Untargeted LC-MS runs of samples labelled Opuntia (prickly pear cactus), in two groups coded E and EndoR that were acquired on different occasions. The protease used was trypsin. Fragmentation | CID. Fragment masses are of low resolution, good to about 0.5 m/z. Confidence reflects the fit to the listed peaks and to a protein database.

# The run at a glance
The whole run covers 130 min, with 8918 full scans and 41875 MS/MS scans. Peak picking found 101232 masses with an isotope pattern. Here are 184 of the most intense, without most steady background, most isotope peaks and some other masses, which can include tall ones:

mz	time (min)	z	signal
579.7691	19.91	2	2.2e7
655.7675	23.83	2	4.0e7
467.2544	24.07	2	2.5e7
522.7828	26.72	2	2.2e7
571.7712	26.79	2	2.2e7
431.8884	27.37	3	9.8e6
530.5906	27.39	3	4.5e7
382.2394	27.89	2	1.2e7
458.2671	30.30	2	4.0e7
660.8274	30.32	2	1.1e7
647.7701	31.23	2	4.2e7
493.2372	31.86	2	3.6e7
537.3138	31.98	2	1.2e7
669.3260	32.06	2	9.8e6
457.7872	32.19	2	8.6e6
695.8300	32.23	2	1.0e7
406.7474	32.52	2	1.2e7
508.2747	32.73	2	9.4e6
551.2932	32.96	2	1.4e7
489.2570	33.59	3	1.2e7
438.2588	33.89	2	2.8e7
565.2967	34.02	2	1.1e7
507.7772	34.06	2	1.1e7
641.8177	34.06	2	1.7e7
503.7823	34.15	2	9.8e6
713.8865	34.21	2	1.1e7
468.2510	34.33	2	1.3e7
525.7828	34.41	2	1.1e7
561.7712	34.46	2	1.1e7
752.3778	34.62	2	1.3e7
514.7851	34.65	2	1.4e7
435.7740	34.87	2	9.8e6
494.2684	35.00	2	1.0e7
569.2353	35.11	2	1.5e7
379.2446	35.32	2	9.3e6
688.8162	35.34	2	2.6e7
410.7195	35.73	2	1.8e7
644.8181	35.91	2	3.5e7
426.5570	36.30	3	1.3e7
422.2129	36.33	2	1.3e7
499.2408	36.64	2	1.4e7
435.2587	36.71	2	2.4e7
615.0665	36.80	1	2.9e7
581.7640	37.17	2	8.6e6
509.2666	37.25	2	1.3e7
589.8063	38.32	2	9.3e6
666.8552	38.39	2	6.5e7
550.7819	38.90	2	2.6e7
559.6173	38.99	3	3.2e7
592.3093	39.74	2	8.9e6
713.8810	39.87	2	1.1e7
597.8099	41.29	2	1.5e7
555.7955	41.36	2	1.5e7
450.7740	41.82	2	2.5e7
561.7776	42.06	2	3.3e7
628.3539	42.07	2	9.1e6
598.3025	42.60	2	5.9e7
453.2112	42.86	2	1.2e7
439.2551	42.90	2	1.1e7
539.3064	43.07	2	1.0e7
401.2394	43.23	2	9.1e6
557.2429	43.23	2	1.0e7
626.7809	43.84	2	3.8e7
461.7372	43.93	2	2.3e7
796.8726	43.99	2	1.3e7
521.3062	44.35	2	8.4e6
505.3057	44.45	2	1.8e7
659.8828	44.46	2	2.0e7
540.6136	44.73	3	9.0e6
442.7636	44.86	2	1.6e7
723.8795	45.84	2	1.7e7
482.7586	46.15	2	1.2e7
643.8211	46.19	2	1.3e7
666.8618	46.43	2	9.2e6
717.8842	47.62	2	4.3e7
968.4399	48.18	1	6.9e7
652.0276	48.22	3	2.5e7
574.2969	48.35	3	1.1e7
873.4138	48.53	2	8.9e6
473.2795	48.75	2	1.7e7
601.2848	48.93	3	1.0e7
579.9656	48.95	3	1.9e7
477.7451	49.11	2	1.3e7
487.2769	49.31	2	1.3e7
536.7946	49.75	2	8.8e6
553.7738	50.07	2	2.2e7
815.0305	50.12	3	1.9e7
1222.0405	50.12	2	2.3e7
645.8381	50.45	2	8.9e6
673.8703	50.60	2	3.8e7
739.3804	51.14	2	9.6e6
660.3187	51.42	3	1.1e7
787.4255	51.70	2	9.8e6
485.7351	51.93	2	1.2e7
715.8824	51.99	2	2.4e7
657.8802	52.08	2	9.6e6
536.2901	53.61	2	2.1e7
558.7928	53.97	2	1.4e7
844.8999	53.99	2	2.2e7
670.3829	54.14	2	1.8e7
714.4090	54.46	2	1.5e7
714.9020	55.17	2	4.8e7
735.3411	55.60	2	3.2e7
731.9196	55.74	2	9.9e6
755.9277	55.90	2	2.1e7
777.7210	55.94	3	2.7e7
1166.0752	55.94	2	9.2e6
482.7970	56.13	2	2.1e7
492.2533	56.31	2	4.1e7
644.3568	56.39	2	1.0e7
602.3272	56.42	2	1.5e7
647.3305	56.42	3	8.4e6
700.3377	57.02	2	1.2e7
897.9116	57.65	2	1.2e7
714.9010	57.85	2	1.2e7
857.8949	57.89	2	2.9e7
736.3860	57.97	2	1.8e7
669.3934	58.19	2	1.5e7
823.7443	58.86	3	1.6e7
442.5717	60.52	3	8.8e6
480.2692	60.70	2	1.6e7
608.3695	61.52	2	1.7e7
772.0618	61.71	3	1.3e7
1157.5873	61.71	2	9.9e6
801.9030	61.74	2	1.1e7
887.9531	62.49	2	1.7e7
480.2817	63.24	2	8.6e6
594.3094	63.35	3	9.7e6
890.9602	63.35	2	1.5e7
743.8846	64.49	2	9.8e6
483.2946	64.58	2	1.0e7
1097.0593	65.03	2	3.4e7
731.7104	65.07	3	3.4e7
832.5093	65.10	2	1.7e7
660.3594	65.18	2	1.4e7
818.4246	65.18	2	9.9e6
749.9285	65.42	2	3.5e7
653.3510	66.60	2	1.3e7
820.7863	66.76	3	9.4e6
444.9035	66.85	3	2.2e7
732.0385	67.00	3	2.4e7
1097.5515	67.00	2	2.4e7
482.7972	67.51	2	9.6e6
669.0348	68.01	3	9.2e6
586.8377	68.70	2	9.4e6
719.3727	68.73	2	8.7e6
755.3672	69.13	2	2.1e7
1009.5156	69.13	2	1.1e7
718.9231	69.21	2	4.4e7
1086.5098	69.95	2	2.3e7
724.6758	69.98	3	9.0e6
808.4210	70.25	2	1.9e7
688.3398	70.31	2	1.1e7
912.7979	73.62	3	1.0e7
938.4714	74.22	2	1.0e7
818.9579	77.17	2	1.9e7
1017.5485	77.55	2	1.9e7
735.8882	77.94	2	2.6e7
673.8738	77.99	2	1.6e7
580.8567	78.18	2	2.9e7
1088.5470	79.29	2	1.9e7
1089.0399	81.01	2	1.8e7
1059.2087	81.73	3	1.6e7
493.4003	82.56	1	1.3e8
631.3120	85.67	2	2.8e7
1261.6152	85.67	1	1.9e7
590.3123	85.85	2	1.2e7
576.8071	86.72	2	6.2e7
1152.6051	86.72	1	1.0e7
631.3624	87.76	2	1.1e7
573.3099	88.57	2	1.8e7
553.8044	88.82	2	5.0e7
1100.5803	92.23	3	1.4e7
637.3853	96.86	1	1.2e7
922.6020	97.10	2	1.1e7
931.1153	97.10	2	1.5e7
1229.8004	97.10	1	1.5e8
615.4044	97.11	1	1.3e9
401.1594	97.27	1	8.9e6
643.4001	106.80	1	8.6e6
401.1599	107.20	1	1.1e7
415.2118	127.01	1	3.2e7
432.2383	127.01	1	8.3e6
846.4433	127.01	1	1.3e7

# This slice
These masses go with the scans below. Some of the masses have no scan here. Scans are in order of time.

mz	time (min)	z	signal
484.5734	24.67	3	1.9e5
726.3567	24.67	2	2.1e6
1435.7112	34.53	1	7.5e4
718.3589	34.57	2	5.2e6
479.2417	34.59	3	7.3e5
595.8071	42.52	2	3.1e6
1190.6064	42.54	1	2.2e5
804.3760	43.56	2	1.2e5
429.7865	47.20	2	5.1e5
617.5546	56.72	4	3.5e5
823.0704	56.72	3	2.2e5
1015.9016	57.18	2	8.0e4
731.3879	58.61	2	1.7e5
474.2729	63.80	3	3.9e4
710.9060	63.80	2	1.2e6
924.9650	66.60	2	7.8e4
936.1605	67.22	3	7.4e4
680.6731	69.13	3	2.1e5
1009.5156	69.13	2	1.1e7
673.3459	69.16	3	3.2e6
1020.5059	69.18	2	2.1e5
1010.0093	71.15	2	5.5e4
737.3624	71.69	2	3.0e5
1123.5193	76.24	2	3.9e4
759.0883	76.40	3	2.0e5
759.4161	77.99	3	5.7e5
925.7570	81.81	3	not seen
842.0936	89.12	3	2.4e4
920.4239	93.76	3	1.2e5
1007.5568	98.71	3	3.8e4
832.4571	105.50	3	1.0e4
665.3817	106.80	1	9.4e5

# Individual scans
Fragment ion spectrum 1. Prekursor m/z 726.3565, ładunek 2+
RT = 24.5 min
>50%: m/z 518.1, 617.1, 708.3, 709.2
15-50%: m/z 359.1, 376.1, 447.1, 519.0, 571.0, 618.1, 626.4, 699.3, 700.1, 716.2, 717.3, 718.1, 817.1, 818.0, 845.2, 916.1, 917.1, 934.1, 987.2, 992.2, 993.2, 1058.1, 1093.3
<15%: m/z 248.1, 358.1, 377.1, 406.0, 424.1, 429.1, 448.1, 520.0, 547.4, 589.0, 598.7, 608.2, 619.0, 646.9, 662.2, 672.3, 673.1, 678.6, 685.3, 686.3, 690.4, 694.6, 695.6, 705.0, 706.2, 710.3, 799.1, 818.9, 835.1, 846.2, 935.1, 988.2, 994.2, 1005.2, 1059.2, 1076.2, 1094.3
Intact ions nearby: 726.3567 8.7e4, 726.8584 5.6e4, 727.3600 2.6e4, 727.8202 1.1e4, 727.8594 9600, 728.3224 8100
Assignments: 248.1: y2 +TK, 376.1: y3 +Q, 447.1: y4 +A, 518.1: y5 +A, 617.1: y6 +V, 716.2: y7 +V, 845.2: y8 +E, 992.2: y9 +M(ox), 1093.3: y10 +T, 547.4: y10 2+, 626.4: y12 2+ +GT, 359.1: b4, 835.1: b8, 934.1: b9 +V, 1005.2: b10 +A, 1076.2: b11 +A, 358.1: y3-H2O, 429.1: y4-H2O, 589.0: b6-H2O, 817.1: b8-H2O, 916.1: b9-H2O, 987.2: b10-H2O, 1058.1: b11-H2O, 717.3: parent-H2O 2+, 377.1: y3 iso1, 448.1: y4 iso1, 519.0: y5 iso1, 618.1: y6 iso1, 818.0: b8-H2O iso1, 846.2: y8 iso1, 917.1: b9-H2O iso1, 935.1: b9 iso1, 988.2: b10-H2O iso1, 993.2: y9 iso1, 1059.2: b11-H2O iso1, 1094.3: y10 iso1
ID: EAGTTM(ox)EVVAAQTK
Assignment confidence: very strong

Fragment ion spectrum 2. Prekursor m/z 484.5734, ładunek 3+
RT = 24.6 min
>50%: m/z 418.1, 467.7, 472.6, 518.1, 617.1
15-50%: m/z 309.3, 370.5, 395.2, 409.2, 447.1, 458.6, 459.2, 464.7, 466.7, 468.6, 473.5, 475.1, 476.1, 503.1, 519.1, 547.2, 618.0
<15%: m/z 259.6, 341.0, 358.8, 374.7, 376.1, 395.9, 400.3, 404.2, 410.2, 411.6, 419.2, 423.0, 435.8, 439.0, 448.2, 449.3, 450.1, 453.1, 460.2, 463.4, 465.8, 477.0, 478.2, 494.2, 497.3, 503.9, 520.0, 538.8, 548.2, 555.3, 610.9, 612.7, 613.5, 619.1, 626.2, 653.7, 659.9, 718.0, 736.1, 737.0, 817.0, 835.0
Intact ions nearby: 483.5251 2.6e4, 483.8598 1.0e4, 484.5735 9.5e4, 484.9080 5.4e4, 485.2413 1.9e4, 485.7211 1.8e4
The same neutral mass as scan 1, in a different charge state and at about the same time. The peaks in common include scan 1's b8, y3, y4, y5, y6, y10 2+ and y12 2+.
Assignments: 376.1: y3 +QTK, 447.1: y4 +A, 518.1: y5 +A, 259.6: y5 2+, 617.1: y6 +V, 547.2: y10 2+, 626.2: y12 2+ +GT, 736.1: b7, 835.0: b8 +V, 418.1: b8 2+, 467.7: b9 2+ +V, 503.1: b10 2+ +A, 341.0: b4-H2O, 409.2: b8-H2O 2+, 458.6: b9-H2O 2+, 494.2: b10-H2O 2+, 448.2: y4 iso1, 519.1: y5 iso1, 618.0: y6 iso1
ID: EAGTTM(ox)EVVAAQTK
Assignment confidence: very strong

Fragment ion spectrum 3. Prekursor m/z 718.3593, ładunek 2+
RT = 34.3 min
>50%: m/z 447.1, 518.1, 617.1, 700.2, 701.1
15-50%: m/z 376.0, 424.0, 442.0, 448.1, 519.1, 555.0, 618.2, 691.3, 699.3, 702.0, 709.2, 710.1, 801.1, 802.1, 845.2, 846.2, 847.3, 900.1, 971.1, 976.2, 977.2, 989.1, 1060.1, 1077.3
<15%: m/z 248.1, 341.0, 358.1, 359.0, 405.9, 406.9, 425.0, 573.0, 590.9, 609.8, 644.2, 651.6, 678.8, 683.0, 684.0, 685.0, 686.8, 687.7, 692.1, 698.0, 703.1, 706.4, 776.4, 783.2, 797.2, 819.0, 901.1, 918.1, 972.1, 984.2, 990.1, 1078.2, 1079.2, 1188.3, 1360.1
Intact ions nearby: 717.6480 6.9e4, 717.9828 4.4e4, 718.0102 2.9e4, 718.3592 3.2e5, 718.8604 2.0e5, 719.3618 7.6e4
Compared with scan 2, this peptide measures about 15.99 Da lighter. The peaks in common include scan 2's y3, y4, y5 and y6. Moved by the same mass: scan 2's b8 to 819.0.
Assignments: 248.1: y2 +TK, 376.0: y3 +Q, 447.1: y4 +A, 518.1: y5 +A, 617.1: y6 +V, 845.2: y8 +EV, 976.2: y9 +M, 1077.3: y10 +T, 359.0: b4, 590.9: b6 +TM, 819.0: b8 +EV, 918.1: b9 +V, 989.1: b10 +A, 1188.3: b12 +AQ, 699.3: y7-NH3, 341.0: b4-H2O, 442.0: b5-H2O, 573.0: b6-H2O, 801.1: b8-H2O, 900.1: b9-H2O, 971.1: b10-H2O, 709.2: parent-H2O 2+, 448.1: y4 iso1, 519.1: y5 iso1, 618.2: y6 iso1, 901.1: b9-H2O iso1, 972.1: b10-H2O iso1, 990.1: b10 iso1, 1078.2: y10 iso1
ID: EAGTTMEVVAAQTK
Assignment confidence: very strong

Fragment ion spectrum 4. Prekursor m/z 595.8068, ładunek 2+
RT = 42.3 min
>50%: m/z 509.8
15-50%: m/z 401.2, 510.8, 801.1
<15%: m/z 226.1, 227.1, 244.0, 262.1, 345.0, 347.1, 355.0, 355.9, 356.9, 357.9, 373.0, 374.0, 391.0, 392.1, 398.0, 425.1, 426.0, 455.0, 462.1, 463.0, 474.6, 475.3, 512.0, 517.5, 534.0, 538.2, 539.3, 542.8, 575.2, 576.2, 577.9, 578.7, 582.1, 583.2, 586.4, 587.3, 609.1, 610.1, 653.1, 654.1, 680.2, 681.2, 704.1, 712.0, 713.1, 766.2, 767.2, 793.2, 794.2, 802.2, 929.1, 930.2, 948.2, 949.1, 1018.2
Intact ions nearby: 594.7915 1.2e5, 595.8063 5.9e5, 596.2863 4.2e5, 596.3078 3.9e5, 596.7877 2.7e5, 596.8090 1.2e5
Assignments: 425.1: y3 +YDK, 538.2: y4 +L, 609.1: y5 +A, 680.2: y6 +A, 793.2: y7 +I, 509.8: y9 2+ +PQ, 582.1: b6, 653.1: b7 +A, 766.2: b8 +L, 929.1: b9 +Y, 426.0: y3 iso1, 583.2: b6 iso1, 610.1: y5 iso1, 654.1: b7 iso1, 681.2: y6 iso1, 767.2: b8 iso1, 794.2: y7 iso1, 930.2: b9 iso1
ID: GDPQIAALYDK
Assignment confidence: very strong

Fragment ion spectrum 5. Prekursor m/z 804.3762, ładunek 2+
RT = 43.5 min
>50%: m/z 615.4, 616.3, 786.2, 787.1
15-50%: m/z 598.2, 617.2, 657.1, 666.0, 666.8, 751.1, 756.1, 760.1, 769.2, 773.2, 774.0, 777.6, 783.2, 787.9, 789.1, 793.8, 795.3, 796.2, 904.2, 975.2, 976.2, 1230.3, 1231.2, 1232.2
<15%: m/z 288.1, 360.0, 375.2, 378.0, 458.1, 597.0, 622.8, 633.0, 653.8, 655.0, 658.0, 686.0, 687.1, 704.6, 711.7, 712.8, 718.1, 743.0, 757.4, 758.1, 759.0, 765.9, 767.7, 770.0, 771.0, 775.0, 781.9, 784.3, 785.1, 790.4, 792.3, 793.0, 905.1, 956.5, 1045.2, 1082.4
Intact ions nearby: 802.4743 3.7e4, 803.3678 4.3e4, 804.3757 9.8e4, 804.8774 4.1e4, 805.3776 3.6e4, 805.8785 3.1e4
Assignments: 375.2: y3 +EVK, 718.1: y6 +DEV, 904.2: y8 +DA, 975.2: y9 +A, 1230.3: y12 +PSA, 616.3: y12 2+, 378.0: b3 +EFT, 633.0: b6 +PSA, 360.0: b3-H2O, 686.0: b7-H2O, 795.3: parent-H2O 2+, 976.2: y9 iso1, 1231.2: y12 iso1
ID: EFTPSAADADEVEVK
Assignment confidence: very strong

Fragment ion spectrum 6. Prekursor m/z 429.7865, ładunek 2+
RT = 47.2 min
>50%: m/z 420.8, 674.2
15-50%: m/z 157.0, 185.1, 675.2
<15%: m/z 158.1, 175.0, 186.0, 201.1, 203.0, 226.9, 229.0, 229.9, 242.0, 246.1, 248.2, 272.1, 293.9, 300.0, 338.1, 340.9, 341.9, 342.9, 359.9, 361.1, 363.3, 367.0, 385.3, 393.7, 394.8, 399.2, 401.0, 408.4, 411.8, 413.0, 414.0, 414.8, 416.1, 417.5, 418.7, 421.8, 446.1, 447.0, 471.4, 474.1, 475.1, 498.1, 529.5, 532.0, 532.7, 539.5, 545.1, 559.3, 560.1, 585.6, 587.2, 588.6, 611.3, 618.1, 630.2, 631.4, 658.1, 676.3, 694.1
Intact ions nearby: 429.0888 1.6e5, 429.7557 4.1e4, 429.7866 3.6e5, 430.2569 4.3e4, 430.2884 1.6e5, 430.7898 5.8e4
Assignments: 248.2: y2 +TK, 361.1: y3 +L, 674.2: y6 +SIL, 185.1: b2 +AI, 272.1: b3 +S, 157.0: a2, 420.8: parent-H2O 2+, 675.2: y6 iso1
ID: AISILLTK
Assignment confidence: strong

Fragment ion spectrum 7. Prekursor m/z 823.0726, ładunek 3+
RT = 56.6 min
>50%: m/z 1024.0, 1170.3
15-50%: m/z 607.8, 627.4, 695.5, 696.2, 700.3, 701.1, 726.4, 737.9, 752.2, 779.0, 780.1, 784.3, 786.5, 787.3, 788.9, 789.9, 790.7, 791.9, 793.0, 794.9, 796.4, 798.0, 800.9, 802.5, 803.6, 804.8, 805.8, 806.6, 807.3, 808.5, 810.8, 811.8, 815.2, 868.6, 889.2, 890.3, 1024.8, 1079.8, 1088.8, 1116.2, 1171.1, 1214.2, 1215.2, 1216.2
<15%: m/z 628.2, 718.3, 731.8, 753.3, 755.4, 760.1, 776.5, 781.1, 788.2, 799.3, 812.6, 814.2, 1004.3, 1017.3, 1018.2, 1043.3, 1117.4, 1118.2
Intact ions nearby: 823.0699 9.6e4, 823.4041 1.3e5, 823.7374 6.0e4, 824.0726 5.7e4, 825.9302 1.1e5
Assignments: 1004.3: y8, 607.8: y10 2+ +PL, 868.6: y15 2+, 1024.0: y18 2+ +PTI, 1088.8: y19 2+ +E, 1170.3: y20 2+ +Y, 627.4: b11 2+, 789.9: b14 2+ +PLD
ID: KYEPTIGVEVHPLDFYTNC(cam)GK
Assignment confidence: very strong

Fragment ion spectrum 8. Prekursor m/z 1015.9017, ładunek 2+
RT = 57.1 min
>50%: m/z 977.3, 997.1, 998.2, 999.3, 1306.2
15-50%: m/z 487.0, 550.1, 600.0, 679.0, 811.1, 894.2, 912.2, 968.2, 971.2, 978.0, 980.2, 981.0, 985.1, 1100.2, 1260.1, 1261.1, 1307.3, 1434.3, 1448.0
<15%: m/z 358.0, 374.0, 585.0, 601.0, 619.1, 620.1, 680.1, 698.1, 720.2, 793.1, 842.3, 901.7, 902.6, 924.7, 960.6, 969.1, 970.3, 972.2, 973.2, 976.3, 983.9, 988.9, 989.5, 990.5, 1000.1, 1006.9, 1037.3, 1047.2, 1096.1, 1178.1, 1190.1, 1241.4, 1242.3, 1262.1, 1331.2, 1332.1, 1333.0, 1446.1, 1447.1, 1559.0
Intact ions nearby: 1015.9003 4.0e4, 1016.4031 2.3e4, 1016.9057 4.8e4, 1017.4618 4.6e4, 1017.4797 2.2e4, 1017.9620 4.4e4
Assignments: 550.1: y4, 679.0: y5 +E, 842.3: y6 +Y, 971.2: y7 +E, 1100.2: y8 +E, 901.7: y14 2+, 585.0: b5, 1006.9: parent-H2O 2+, 972.2: y7 iso1
ID: DLNELDAC(cam)EEYEDEMR
Assignment confidence: strong

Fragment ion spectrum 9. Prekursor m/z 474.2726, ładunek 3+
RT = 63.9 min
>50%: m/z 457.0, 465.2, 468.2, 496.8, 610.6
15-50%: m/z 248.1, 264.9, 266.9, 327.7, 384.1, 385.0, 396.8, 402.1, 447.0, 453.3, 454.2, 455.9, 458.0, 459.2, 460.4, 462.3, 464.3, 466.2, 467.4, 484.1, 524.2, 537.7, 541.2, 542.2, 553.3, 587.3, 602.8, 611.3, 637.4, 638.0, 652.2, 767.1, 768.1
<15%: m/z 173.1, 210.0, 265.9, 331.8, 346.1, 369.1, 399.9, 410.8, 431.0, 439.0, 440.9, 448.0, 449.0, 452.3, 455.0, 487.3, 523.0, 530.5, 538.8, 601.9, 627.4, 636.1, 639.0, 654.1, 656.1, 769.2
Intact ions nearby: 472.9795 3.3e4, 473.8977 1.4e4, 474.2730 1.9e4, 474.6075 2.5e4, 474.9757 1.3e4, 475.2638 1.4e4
Assignments: 248.1: y2 +TK, 524.2: y4 +YI, 652.2: y5 +Q, 767.1: y6 +D, 384.1: y6 2+, 440.9: y7 2+ +L, 610.6: y11 2+, 484.1: b5, 541.2: b6 +G, 654.1: b7 +L, 327.7: b7 2+, 449.0: b9 2+ +DQ, 587.3: b11 2+ +YI, 638.0: b12 2+ +T, 468.2: parent-H2O 3+, 768.1: y6 iso1
ID: TVALVGLDQYITK
Assignment confidence: very strong

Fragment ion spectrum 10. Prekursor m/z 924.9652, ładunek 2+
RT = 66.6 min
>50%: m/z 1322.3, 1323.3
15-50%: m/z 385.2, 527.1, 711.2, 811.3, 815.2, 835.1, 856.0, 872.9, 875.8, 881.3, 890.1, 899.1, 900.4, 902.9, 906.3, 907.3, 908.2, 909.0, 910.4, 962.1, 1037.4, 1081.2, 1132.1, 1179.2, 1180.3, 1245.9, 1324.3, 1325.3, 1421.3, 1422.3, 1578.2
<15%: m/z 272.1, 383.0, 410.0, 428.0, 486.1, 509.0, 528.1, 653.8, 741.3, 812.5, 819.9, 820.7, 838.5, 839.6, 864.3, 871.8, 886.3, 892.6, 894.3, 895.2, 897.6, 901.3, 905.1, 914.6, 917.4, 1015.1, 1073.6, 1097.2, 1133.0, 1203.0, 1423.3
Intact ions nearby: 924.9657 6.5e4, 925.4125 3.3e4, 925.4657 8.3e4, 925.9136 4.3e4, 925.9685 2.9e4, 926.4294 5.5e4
Assignments: 1322.3: y12, 527.1: b5, 741.3: y6-H2O, 509.0: b5-H2O, 272.1: y2 or b3, 410.0: b4-H2O or y3-H2O, 428.0: y3 or b4, 711.2: y13 2+ or b14 2+, 1421.3: y13 or b14, 528.1: b5 iso1
ID: (ac)-ATGRVGDGGYNPHPRPR
Assignment confidence: strong

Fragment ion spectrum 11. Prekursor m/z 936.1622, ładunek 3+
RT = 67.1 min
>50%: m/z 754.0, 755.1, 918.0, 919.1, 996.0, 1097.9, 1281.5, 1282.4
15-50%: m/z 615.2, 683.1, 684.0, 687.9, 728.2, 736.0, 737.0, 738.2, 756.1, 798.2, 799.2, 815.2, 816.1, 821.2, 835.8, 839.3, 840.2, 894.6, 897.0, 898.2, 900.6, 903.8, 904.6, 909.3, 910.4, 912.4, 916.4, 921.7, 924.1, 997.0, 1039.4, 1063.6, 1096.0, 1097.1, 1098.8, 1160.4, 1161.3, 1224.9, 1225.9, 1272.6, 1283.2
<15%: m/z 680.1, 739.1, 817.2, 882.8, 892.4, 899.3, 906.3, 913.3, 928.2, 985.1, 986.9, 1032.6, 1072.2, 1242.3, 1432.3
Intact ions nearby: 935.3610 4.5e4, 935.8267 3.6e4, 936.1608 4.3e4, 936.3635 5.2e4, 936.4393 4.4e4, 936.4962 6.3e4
Assignments: 615.2: y5, 815.2: y7 +SL, 912.4: y25 3+, 687.9: b13 2+, 738.2: b14 2+ +T, 839.3: b16 2+ +SD, 903.8: b17 2+ +E, 996.0: b19 2+ +AL, 1039.4: b20 2+ +S, 1096.0: b21 2+ +L, 1160.4: b22 2+ +E, 1281.5: b24 2+ +EL, 986.9: y18 2+ or b19-H2O 2+, 1063.6: y20 2+ or a10, 816.1: y7 iso1
ID: AQRPNIPGQELGITSDEALSLEELPK via the M+1 peak
Assignment confidence: very strong

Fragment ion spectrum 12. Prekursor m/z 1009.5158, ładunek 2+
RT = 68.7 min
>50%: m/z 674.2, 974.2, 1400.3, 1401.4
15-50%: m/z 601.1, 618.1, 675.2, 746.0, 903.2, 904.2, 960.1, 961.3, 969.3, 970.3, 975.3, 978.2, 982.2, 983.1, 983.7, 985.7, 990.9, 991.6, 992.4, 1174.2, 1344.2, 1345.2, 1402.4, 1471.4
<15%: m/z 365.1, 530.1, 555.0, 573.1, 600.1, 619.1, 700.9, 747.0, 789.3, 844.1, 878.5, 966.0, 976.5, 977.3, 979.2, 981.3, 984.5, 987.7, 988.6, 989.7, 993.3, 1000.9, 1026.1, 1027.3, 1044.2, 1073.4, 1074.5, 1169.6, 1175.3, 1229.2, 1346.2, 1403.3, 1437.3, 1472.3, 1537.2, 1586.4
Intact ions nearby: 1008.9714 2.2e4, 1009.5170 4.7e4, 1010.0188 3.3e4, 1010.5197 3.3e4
Assignments: 674.2: y6, 789.3: y7 +D, 903.2: y8 +N, 974.2: y9 +A, 1073.4: y10 +V, 1174.2: y11 +T, 1400.3: y13 +PE, 1471.4: y14 +A, 618.1: b6, 844.1: b8 +PE, 1044.2: b10 +TV, 1229.2: b12 +AN, 1344.2: b13 +D, 601.1: b6-NH3, 1026.1: b10-H2O, 619.1: b6 iso1, 675.2: y6 iso1, 975.3: y9 iso1, 1175.3: y11 iso1, 1345.2: b13 iso1, 1401.4: y13 iso1, 1472.3: y14 iso1
ID: FDGLNAPETVANDPVIAFK
Assignment confidence: very strong

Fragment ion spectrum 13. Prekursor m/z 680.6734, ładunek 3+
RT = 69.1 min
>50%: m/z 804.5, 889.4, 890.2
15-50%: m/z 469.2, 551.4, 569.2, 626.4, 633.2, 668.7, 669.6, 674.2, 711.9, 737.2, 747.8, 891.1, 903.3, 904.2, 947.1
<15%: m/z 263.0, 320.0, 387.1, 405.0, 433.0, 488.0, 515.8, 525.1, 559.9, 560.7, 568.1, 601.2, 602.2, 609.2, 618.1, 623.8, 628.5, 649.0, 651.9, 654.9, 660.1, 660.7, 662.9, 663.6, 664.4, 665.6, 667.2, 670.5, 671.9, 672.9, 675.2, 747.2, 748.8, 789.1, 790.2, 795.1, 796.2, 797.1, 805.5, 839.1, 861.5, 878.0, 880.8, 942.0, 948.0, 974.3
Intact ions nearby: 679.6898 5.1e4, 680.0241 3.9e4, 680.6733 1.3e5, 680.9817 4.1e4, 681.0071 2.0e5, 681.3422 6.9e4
Against scan 12, the neutral mass is about 21.98 Da heavier. Shared peaks include scan 12's b6, y6, y7, y8 and y9.
Assignments: 674.2: y6, 789.1: y7 +D, 903.3: y8 +N, 974.3: y9 +A, 488.0: y9 2+, 663.6: y12 2+ +E(na)TV, 711.9: y13 2+ +P, 747.2: y14 2+ +A, 804.5: y15 2+ +N, 889.4: y17 2+ +GL, 263.0: b2 +FD, 320.0: b3 +G, 433.0: b4 +L, 618.1: b6 +NA, 569.2: b11 2+, 626.4: b12 2+ +N, 904.2: y8 iso1
ID: FDGLNAPETVANDPVIAFK + a sodium ion in place of a proton (+21.982 Da) (site open)
Assignment confidence: strong

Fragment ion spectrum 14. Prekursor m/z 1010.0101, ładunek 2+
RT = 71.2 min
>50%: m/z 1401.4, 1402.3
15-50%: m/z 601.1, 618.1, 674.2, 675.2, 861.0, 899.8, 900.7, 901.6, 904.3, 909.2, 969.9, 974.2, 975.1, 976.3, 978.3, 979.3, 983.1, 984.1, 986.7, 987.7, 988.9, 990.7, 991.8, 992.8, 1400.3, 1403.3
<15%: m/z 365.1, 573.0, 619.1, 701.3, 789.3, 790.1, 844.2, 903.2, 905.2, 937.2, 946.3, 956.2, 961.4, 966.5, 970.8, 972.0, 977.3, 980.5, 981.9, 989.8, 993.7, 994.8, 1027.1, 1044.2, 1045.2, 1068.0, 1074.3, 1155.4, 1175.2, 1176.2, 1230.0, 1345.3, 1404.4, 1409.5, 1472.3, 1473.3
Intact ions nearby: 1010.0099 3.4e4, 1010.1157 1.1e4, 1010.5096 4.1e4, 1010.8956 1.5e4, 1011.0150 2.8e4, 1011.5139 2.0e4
Relative to scan 12, this peptide measures about 0.99 Da heavier. Recurring here: scan 12's b6, b8, b10, y6 and y7.
Assignments: 365.1: y3 +AFK, 674.2: y6 +PVI, 789.3: y7 +D, 904.3: y8 +N(deam), 975.1: y9 +A, 1074.3: y10 +V, 1401.4: y13 +PET, 701.3: y13 2+, 618.1: b6, 844.2: b8 +PE, 1044.2: b10 +TV, 1345.3: b13 +AN(deam)D, 601.1: b6-NH3, 675.2: y6 iso1, 905.2: y8 iso1, 976.3: y9 iso1, 1402.3: y13 iso1
ID: FDGLNAPETVAN(deam)DPVIAFK
Assignment confidence: strong

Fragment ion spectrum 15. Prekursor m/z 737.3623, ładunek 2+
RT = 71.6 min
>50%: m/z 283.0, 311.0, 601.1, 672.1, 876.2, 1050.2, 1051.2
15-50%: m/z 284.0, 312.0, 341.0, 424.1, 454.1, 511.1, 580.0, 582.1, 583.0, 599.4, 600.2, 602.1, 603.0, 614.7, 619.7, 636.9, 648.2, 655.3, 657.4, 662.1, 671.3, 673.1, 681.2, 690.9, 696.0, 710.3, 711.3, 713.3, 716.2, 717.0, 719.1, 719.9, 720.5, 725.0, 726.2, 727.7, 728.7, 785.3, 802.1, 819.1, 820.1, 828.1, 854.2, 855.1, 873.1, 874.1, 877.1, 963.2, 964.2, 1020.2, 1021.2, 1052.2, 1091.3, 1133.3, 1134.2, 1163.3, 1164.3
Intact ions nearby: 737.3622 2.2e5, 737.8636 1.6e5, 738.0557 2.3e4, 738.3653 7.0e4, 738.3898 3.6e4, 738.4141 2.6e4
Assignments: 341.0: y3 +HAN, 454.1: y4 +I, 601.1: y5 +F, 672.1: y6 +A, 819.1: y7 +F, 876.2: y8 +G, 963.2: y9 +S, 1050.2: y10 +S, 1163.3: y11 +I, 582.1: y11 2+, 311.0: b2 +YF, 424.1: b3 +I, 511.1: b4 +S, 802.1: b7 +SGF, 873.1: b8 +A, 1020.2: b9 +F, 1133.3: b10 +I, 671.3: b12 2+ +HA, 580.0: b5-H2O, 855.1: b8-H2O, 283.0: a2, 602.1: y5 iso1, 673.1: y6 iso1, 874.1: b8 iso1, 877.1: y8 iso1, 1021.2: b9 iso1, 1051.2: y10 iso1
ID: YFISSGFAFIHAN
Assignment confidence: very strong

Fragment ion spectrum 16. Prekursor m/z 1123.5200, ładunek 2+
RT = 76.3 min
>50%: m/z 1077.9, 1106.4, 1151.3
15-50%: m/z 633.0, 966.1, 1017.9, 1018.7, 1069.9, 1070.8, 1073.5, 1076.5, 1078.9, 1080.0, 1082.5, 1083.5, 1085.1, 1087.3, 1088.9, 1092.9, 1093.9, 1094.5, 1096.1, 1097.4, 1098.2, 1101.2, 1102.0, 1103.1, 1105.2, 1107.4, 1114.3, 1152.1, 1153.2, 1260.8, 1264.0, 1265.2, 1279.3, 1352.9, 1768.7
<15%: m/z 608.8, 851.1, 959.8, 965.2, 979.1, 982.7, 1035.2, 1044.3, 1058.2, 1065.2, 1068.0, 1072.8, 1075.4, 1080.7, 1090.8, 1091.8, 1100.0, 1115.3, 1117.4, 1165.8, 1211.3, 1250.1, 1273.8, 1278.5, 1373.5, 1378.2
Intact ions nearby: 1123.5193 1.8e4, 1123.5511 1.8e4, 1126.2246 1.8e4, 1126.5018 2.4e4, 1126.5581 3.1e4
Assignments: no ion series assigned
ID: not identified

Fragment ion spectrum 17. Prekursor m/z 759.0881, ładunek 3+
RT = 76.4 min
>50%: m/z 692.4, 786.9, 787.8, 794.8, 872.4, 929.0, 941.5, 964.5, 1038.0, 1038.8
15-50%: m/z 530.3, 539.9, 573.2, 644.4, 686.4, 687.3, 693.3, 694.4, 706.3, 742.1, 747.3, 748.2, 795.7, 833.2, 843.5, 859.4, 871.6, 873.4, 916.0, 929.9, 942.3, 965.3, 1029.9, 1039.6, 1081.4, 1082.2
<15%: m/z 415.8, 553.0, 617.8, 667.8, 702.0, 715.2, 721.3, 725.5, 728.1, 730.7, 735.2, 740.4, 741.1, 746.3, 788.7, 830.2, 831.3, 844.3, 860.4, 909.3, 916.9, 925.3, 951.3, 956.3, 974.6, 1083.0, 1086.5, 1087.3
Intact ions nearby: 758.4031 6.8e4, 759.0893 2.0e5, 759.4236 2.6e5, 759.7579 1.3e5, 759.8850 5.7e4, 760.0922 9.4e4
Assignments: 644.4: y11 2+, 786.9: y13 2+ +WV, 843.5: y14 2+ +L, 929.0: y16 2+ +NG, 964.5: y17 2+ +A, 1038.0: y18 2+ +F, 692.4: y18 3+, 941.5: b17 2+, 872.4: y15 2+ or b8-NH3
ID: LSFANGLWVDQTLPLKPTFK
Assignment confidence: very strong

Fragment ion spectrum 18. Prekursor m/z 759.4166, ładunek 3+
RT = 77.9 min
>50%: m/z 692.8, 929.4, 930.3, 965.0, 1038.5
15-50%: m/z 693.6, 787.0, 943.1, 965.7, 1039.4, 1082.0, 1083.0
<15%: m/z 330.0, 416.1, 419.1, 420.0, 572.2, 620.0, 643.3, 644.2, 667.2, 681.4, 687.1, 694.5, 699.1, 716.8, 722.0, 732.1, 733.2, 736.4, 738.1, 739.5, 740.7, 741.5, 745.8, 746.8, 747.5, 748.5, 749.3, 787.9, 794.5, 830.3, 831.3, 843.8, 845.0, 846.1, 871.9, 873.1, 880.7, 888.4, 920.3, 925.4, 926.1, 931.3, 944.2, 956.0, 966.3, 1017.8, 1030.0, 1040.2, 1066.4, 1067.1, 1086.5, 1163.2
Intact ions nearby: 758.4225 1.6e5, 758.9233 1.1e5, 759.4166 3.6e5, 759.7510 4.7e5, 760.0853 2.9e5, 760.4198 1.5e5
Against scan 17, the neutral mass is about 0.99 Da heavier. Shared peaks include scan 17's y13 2+, y14 2+, y16 2+, y17 2+ and y18 3+.
Assignments: 787.0: y13 2+, 843.8: y14 2+ +L, 871.9: y15 2+ +G, 929.4: y16 2+ +N(deam), 965.0: y17 2+ +A, 1038.5: y18 2+ +F, 692.8: y18 3+, 1082.0: y19 2+ +S, 722.0: y19 3+, 419.1: b4, 330.0: b3-H2O, 1086.5: b10-H2O
ID: LSFAN(deam)GLWVDQTLPLKPTFK
Assignment confidence: very strong

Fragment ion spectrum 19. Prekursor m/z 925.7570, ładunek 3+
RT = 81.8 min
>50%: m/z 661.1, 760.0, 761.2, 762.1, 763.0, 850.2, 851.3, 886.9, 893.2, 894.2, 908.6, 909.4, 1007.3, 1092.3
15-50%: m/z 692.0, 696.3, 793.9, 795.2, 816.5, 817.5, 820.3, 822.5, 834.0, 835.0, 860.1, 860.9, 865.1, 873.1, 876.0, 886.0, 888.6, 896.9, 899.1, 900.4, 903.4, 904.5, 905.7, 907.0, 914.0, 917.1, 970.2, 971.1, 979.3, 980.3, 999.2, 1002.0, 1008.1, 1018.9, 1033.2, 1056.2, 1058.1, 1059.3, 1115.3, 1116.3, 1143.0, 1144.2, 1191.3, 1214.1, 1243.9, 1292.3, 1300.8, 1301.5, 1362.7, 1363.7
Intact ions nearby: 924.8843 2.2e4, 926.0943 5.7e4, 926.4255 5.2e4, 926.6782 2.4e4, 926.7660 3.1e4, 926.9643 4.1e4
Assignments: 661.1: y5, 893.2: y7 +MT, 1056.2: y8 +Y, 1007.3: b18 2+, 1058.1: b19 2+ +T, 1115.3: b20 2+ +D, 894.2: y7 iso1
ID: YITDEM(ox)LHAAAESLASYMTDEEIR
Assignment confidence: strong

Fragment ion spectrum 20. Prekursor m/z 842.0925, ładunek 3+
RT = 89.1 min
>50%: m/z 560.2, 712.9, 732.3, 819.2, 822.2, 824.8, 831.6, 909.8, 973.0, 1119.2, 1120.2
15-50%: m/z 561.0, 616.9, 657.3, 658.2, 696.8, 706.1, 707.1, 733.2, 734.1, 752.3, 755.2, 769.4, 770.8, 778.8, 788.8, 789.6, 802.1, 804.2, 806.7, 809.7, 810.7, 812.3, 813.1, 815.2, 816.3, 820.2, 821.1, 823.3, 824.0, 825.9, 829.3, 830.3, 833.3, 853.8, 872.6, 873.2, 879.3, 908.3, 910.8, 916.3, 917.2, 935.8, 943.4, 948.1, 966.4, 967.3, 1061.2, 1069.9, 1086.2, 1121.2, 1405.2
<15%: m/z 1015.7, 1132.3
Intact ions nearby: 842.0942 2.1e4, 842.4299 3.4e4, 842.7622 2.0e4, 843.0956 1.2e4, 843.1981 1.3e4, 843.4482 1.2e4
Assignments: 1119.2: y10, 560.2: y10 2+, 616.9: y11 2+ +I, 696.8: y12 2+ +C(cam), 732.3: y13 2+ +A, 788.8: y14 2+ +L, 909.8: y16 2+ +IE, 966.4: y17 2+ +I, 706.1: b6, 819.2: b7 +I, 948.1: b8 +E, 1061.2: b9 +L, 1132.3: b10 +A, 707.1: b6 iso1, 820.2: b7 iso1, 1120.2: y10 iso1
ID: SDYQVIIELAC(cam)IPSAEEQLAFK
Assignment confidence: strong

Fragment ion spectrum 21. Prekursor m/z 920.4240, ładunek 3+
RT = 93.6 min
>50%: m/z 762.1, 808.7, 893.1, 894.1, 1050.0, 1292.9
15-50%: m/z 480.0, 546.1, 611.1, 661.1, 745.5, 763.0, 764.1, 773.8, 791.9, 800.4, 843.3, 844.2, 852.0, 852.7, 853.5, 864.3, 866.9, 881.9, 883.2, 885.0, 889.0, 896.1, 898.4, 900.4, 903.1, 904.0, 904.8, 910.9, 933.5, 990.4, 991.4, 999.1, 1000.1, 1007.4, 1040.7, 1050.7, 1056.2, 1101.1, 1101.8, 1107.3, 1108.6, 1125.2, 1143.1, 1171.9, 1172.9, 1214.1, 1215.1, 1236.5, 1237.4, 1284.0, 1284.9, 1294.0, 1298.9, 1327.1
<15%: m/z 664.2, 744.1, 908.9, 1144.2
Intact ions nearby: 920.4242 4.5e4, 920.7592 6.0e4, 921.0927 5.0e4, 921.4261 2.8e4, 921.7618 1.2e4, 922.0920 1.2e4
Relative to scan 19, the neutral mass is about 16.00 Da lighter. Recurring here: scan 19's y5, y7 and y8. Moved by the same mass, divided by the ion's charge: that scan's b18 2+ to 999.1, b19 2+ to 1050.0, b20 2+ to 1107.3.
Assignments: 546.1: y4, 661.1: y5 +D, 762.1: y6 +T, 893.1: y7 +M, 1056.2: y8 +Y, 1143.1: y9 +S, 1298.9: y23 2+, 808.7: b15 2+, 852.7: b16 2+ +S, 999.1: b18 2+ +YM, 1050.0: b19 2+ +T, 1107.3: b20 2+ +D, 1171.9: b21 2+ +E, 1236.5: b22 2+ +E, 1292.9: b23 2+ +I, 744.1: y6-H2O, 990.4: b18-H2O 2+, 1040.7: b19-H2O 2+, 1284.0: b23-H2O 2+, 664.2: y11 2+ or b12-H2O 2+, 843.3: y15 2+ or b16-H2O 2+, 763.0: y6 iso1, 894.1: y7 iso1, 1144.2: y9 iso1
ID: YITDEMLHAAAESLASYMTDEEIR
Assignment confidence: very strong

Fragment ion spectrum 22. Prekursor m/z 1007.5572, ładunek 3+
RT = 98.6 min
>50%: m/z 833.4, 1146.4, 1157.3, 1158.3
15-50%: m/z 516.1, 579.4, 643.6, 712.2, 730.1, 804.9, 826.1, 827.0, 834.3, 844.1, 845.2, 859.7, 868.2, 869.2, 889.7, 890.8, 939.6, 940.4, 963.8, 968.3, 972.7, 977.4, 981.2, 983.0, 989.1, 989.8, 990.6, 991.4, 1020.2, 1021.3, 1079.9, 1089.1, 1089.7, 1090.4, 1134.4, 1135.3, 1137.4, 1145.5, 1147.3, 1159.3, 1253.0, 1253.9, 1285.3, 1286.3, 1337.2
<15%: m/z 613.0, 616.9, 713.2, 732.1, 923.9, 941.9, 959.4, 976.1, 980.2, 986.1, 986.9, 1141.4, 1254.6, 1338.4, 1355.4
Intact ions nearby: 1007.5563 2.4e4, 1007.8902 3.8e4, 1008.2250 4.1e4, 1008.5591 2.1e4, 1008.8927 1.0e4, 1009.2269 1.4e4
Assignments: 732.1: y8, 959.4: y10 +LN, 1157.3: y12 +PT, 1285.3: y13 +Q, 804.9: y16 2+ +PLL, 833.4: y17 2+ +G, 889.7: y18 2+ +I, 939.6: y19 2+ +V, 1089.1: y22 2+ +PAM, 1146.4: y23 2+ +N, 1253.0: y25 2+ +TI, 516.1: b5, 616.9: b6 +T, 730.1: b7 +I, 844.1: b8 +N, 1355.4: b13, 868.2: b17 2+, 712.2: b7-H2O, 826.1: b8-H2O, 713.2: b7-H2O iso1, 1158.3: y12 iso1, 1286.3: y13 iso1
ID: GIDMVTINPAMVIGPLLQPTLNTSAAAIAK
Assignment confidence: strong

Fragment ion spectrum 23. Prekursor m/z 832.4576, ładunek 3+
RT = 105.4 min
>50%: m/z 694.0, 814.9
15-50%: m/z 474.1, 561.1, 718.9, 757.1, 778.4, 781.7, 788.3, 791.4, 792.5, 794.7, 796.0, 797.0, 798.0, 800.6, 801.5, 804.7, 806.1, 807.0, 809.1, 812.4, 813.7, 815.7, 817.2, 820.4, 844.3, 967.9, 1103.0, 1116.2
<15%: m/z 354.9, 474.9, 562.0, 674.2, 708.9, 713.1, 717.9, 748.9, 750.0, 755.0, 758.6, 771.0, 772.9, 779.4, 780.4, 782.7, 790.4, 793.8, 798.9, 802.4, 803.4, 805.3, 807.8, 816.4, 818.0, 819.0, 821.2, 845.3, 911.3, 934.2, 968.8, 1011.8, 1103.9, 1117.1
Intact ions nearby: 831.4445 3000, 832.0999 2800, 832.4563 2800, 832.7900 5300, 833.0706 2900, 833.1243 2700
Assignments: 474.1: y4, 561.1: y5 +S, 718.9: b15 2+, 911.3: b20 2+, 967.9: b21 2+ +I, 674.2: y6 or b7-H2O, 781.7: y16 2+ or b17-H2O 2+, 791.4: b8 or b17 2+, 817.2: y17 2+ or b18-H2O 2+, 844.3: y8 or b9-H2O, 562.0: y5 iso1
ID: YAVSSLAVAAAVAVYGSAGLISAIDR
Assignment confidence: strong

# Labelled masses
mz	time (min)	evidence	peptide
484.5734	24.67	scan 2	EAGTTM(ox)EVVAAQTK
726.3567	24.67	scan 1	EAGTTM(ox)EVVAAQTK
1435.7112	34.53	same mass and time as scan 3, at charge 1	EAGTTMEVVAAQTK
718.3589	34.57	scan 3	EAGTTMEVVAAQTK
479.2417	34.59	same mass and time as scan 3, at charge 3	EAGTTMEVVAAQTK
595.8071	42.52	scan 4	GDPQIAALYDK
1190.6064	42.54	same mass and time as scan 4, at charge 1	GDPQIAALYDK
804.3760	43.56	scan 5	EFTPSAADADEVEVK
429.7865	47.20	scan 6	AISILLTK
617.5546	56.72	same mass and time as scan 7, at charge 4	KYEPTIGVEVHPLDFYTNC(cam)GK
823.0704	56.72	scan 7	KYEPTIGVEVHPLDFYTNC(cam)GK
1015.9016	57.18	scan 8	DLNELDAC(cam)EEYEDEMR
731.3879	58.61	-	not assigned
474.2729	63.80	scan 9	TVALVGLDQYITK
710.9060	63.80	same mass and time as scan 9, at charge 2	TVALVGLDQYITK
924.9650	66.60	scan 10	(ac)-ATGRVGDGGYNPHPRPR
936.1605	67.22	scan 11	AQRPNIPGQELGITSDEALSLEELPK via the M+1 peak
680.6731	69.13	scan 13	FDGLNAPETVANDPVIAFK + a sodium ion in place of a proton (+21.982 Da) (site open)
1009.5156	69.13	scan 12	FDGLNAPETVANDPVIAFK
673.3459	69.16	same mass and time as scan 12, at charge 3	FDGLNAPETVANDPVIAFK
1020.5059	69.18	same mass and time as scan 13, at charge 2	FDGLNAPETVANDPVIAFK and a sodium ion in place of a proton (+21.982 Da), position not fixed by the fragments
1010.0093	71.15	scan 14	FDGLNAPETVAN(deam)DPVIAFK
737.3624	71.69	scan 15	YFISSGFAFIHAN
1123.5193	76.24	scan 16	not assigned
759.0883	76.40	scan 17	LSFANGLWVDQTLPLKPTFK
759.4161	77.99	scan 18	LSFAN(deam)GLWVDQTLPLKPTFK
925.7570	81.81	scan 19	YITDEM(ox)LHAAAESLASYMTDEEIR
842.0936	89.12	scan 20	SDYQVIIELAC(cam)IPSAEEQLAFK
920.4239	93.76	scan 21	YITDEMLHAAAESLASYMTDEEIR
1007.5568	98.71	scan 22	GIDMVTINPAMVIGPLLQPTLNTSAAAIAK
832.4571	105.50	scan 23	YAVSSLAVAAAVAVYGSAGLISAIDR
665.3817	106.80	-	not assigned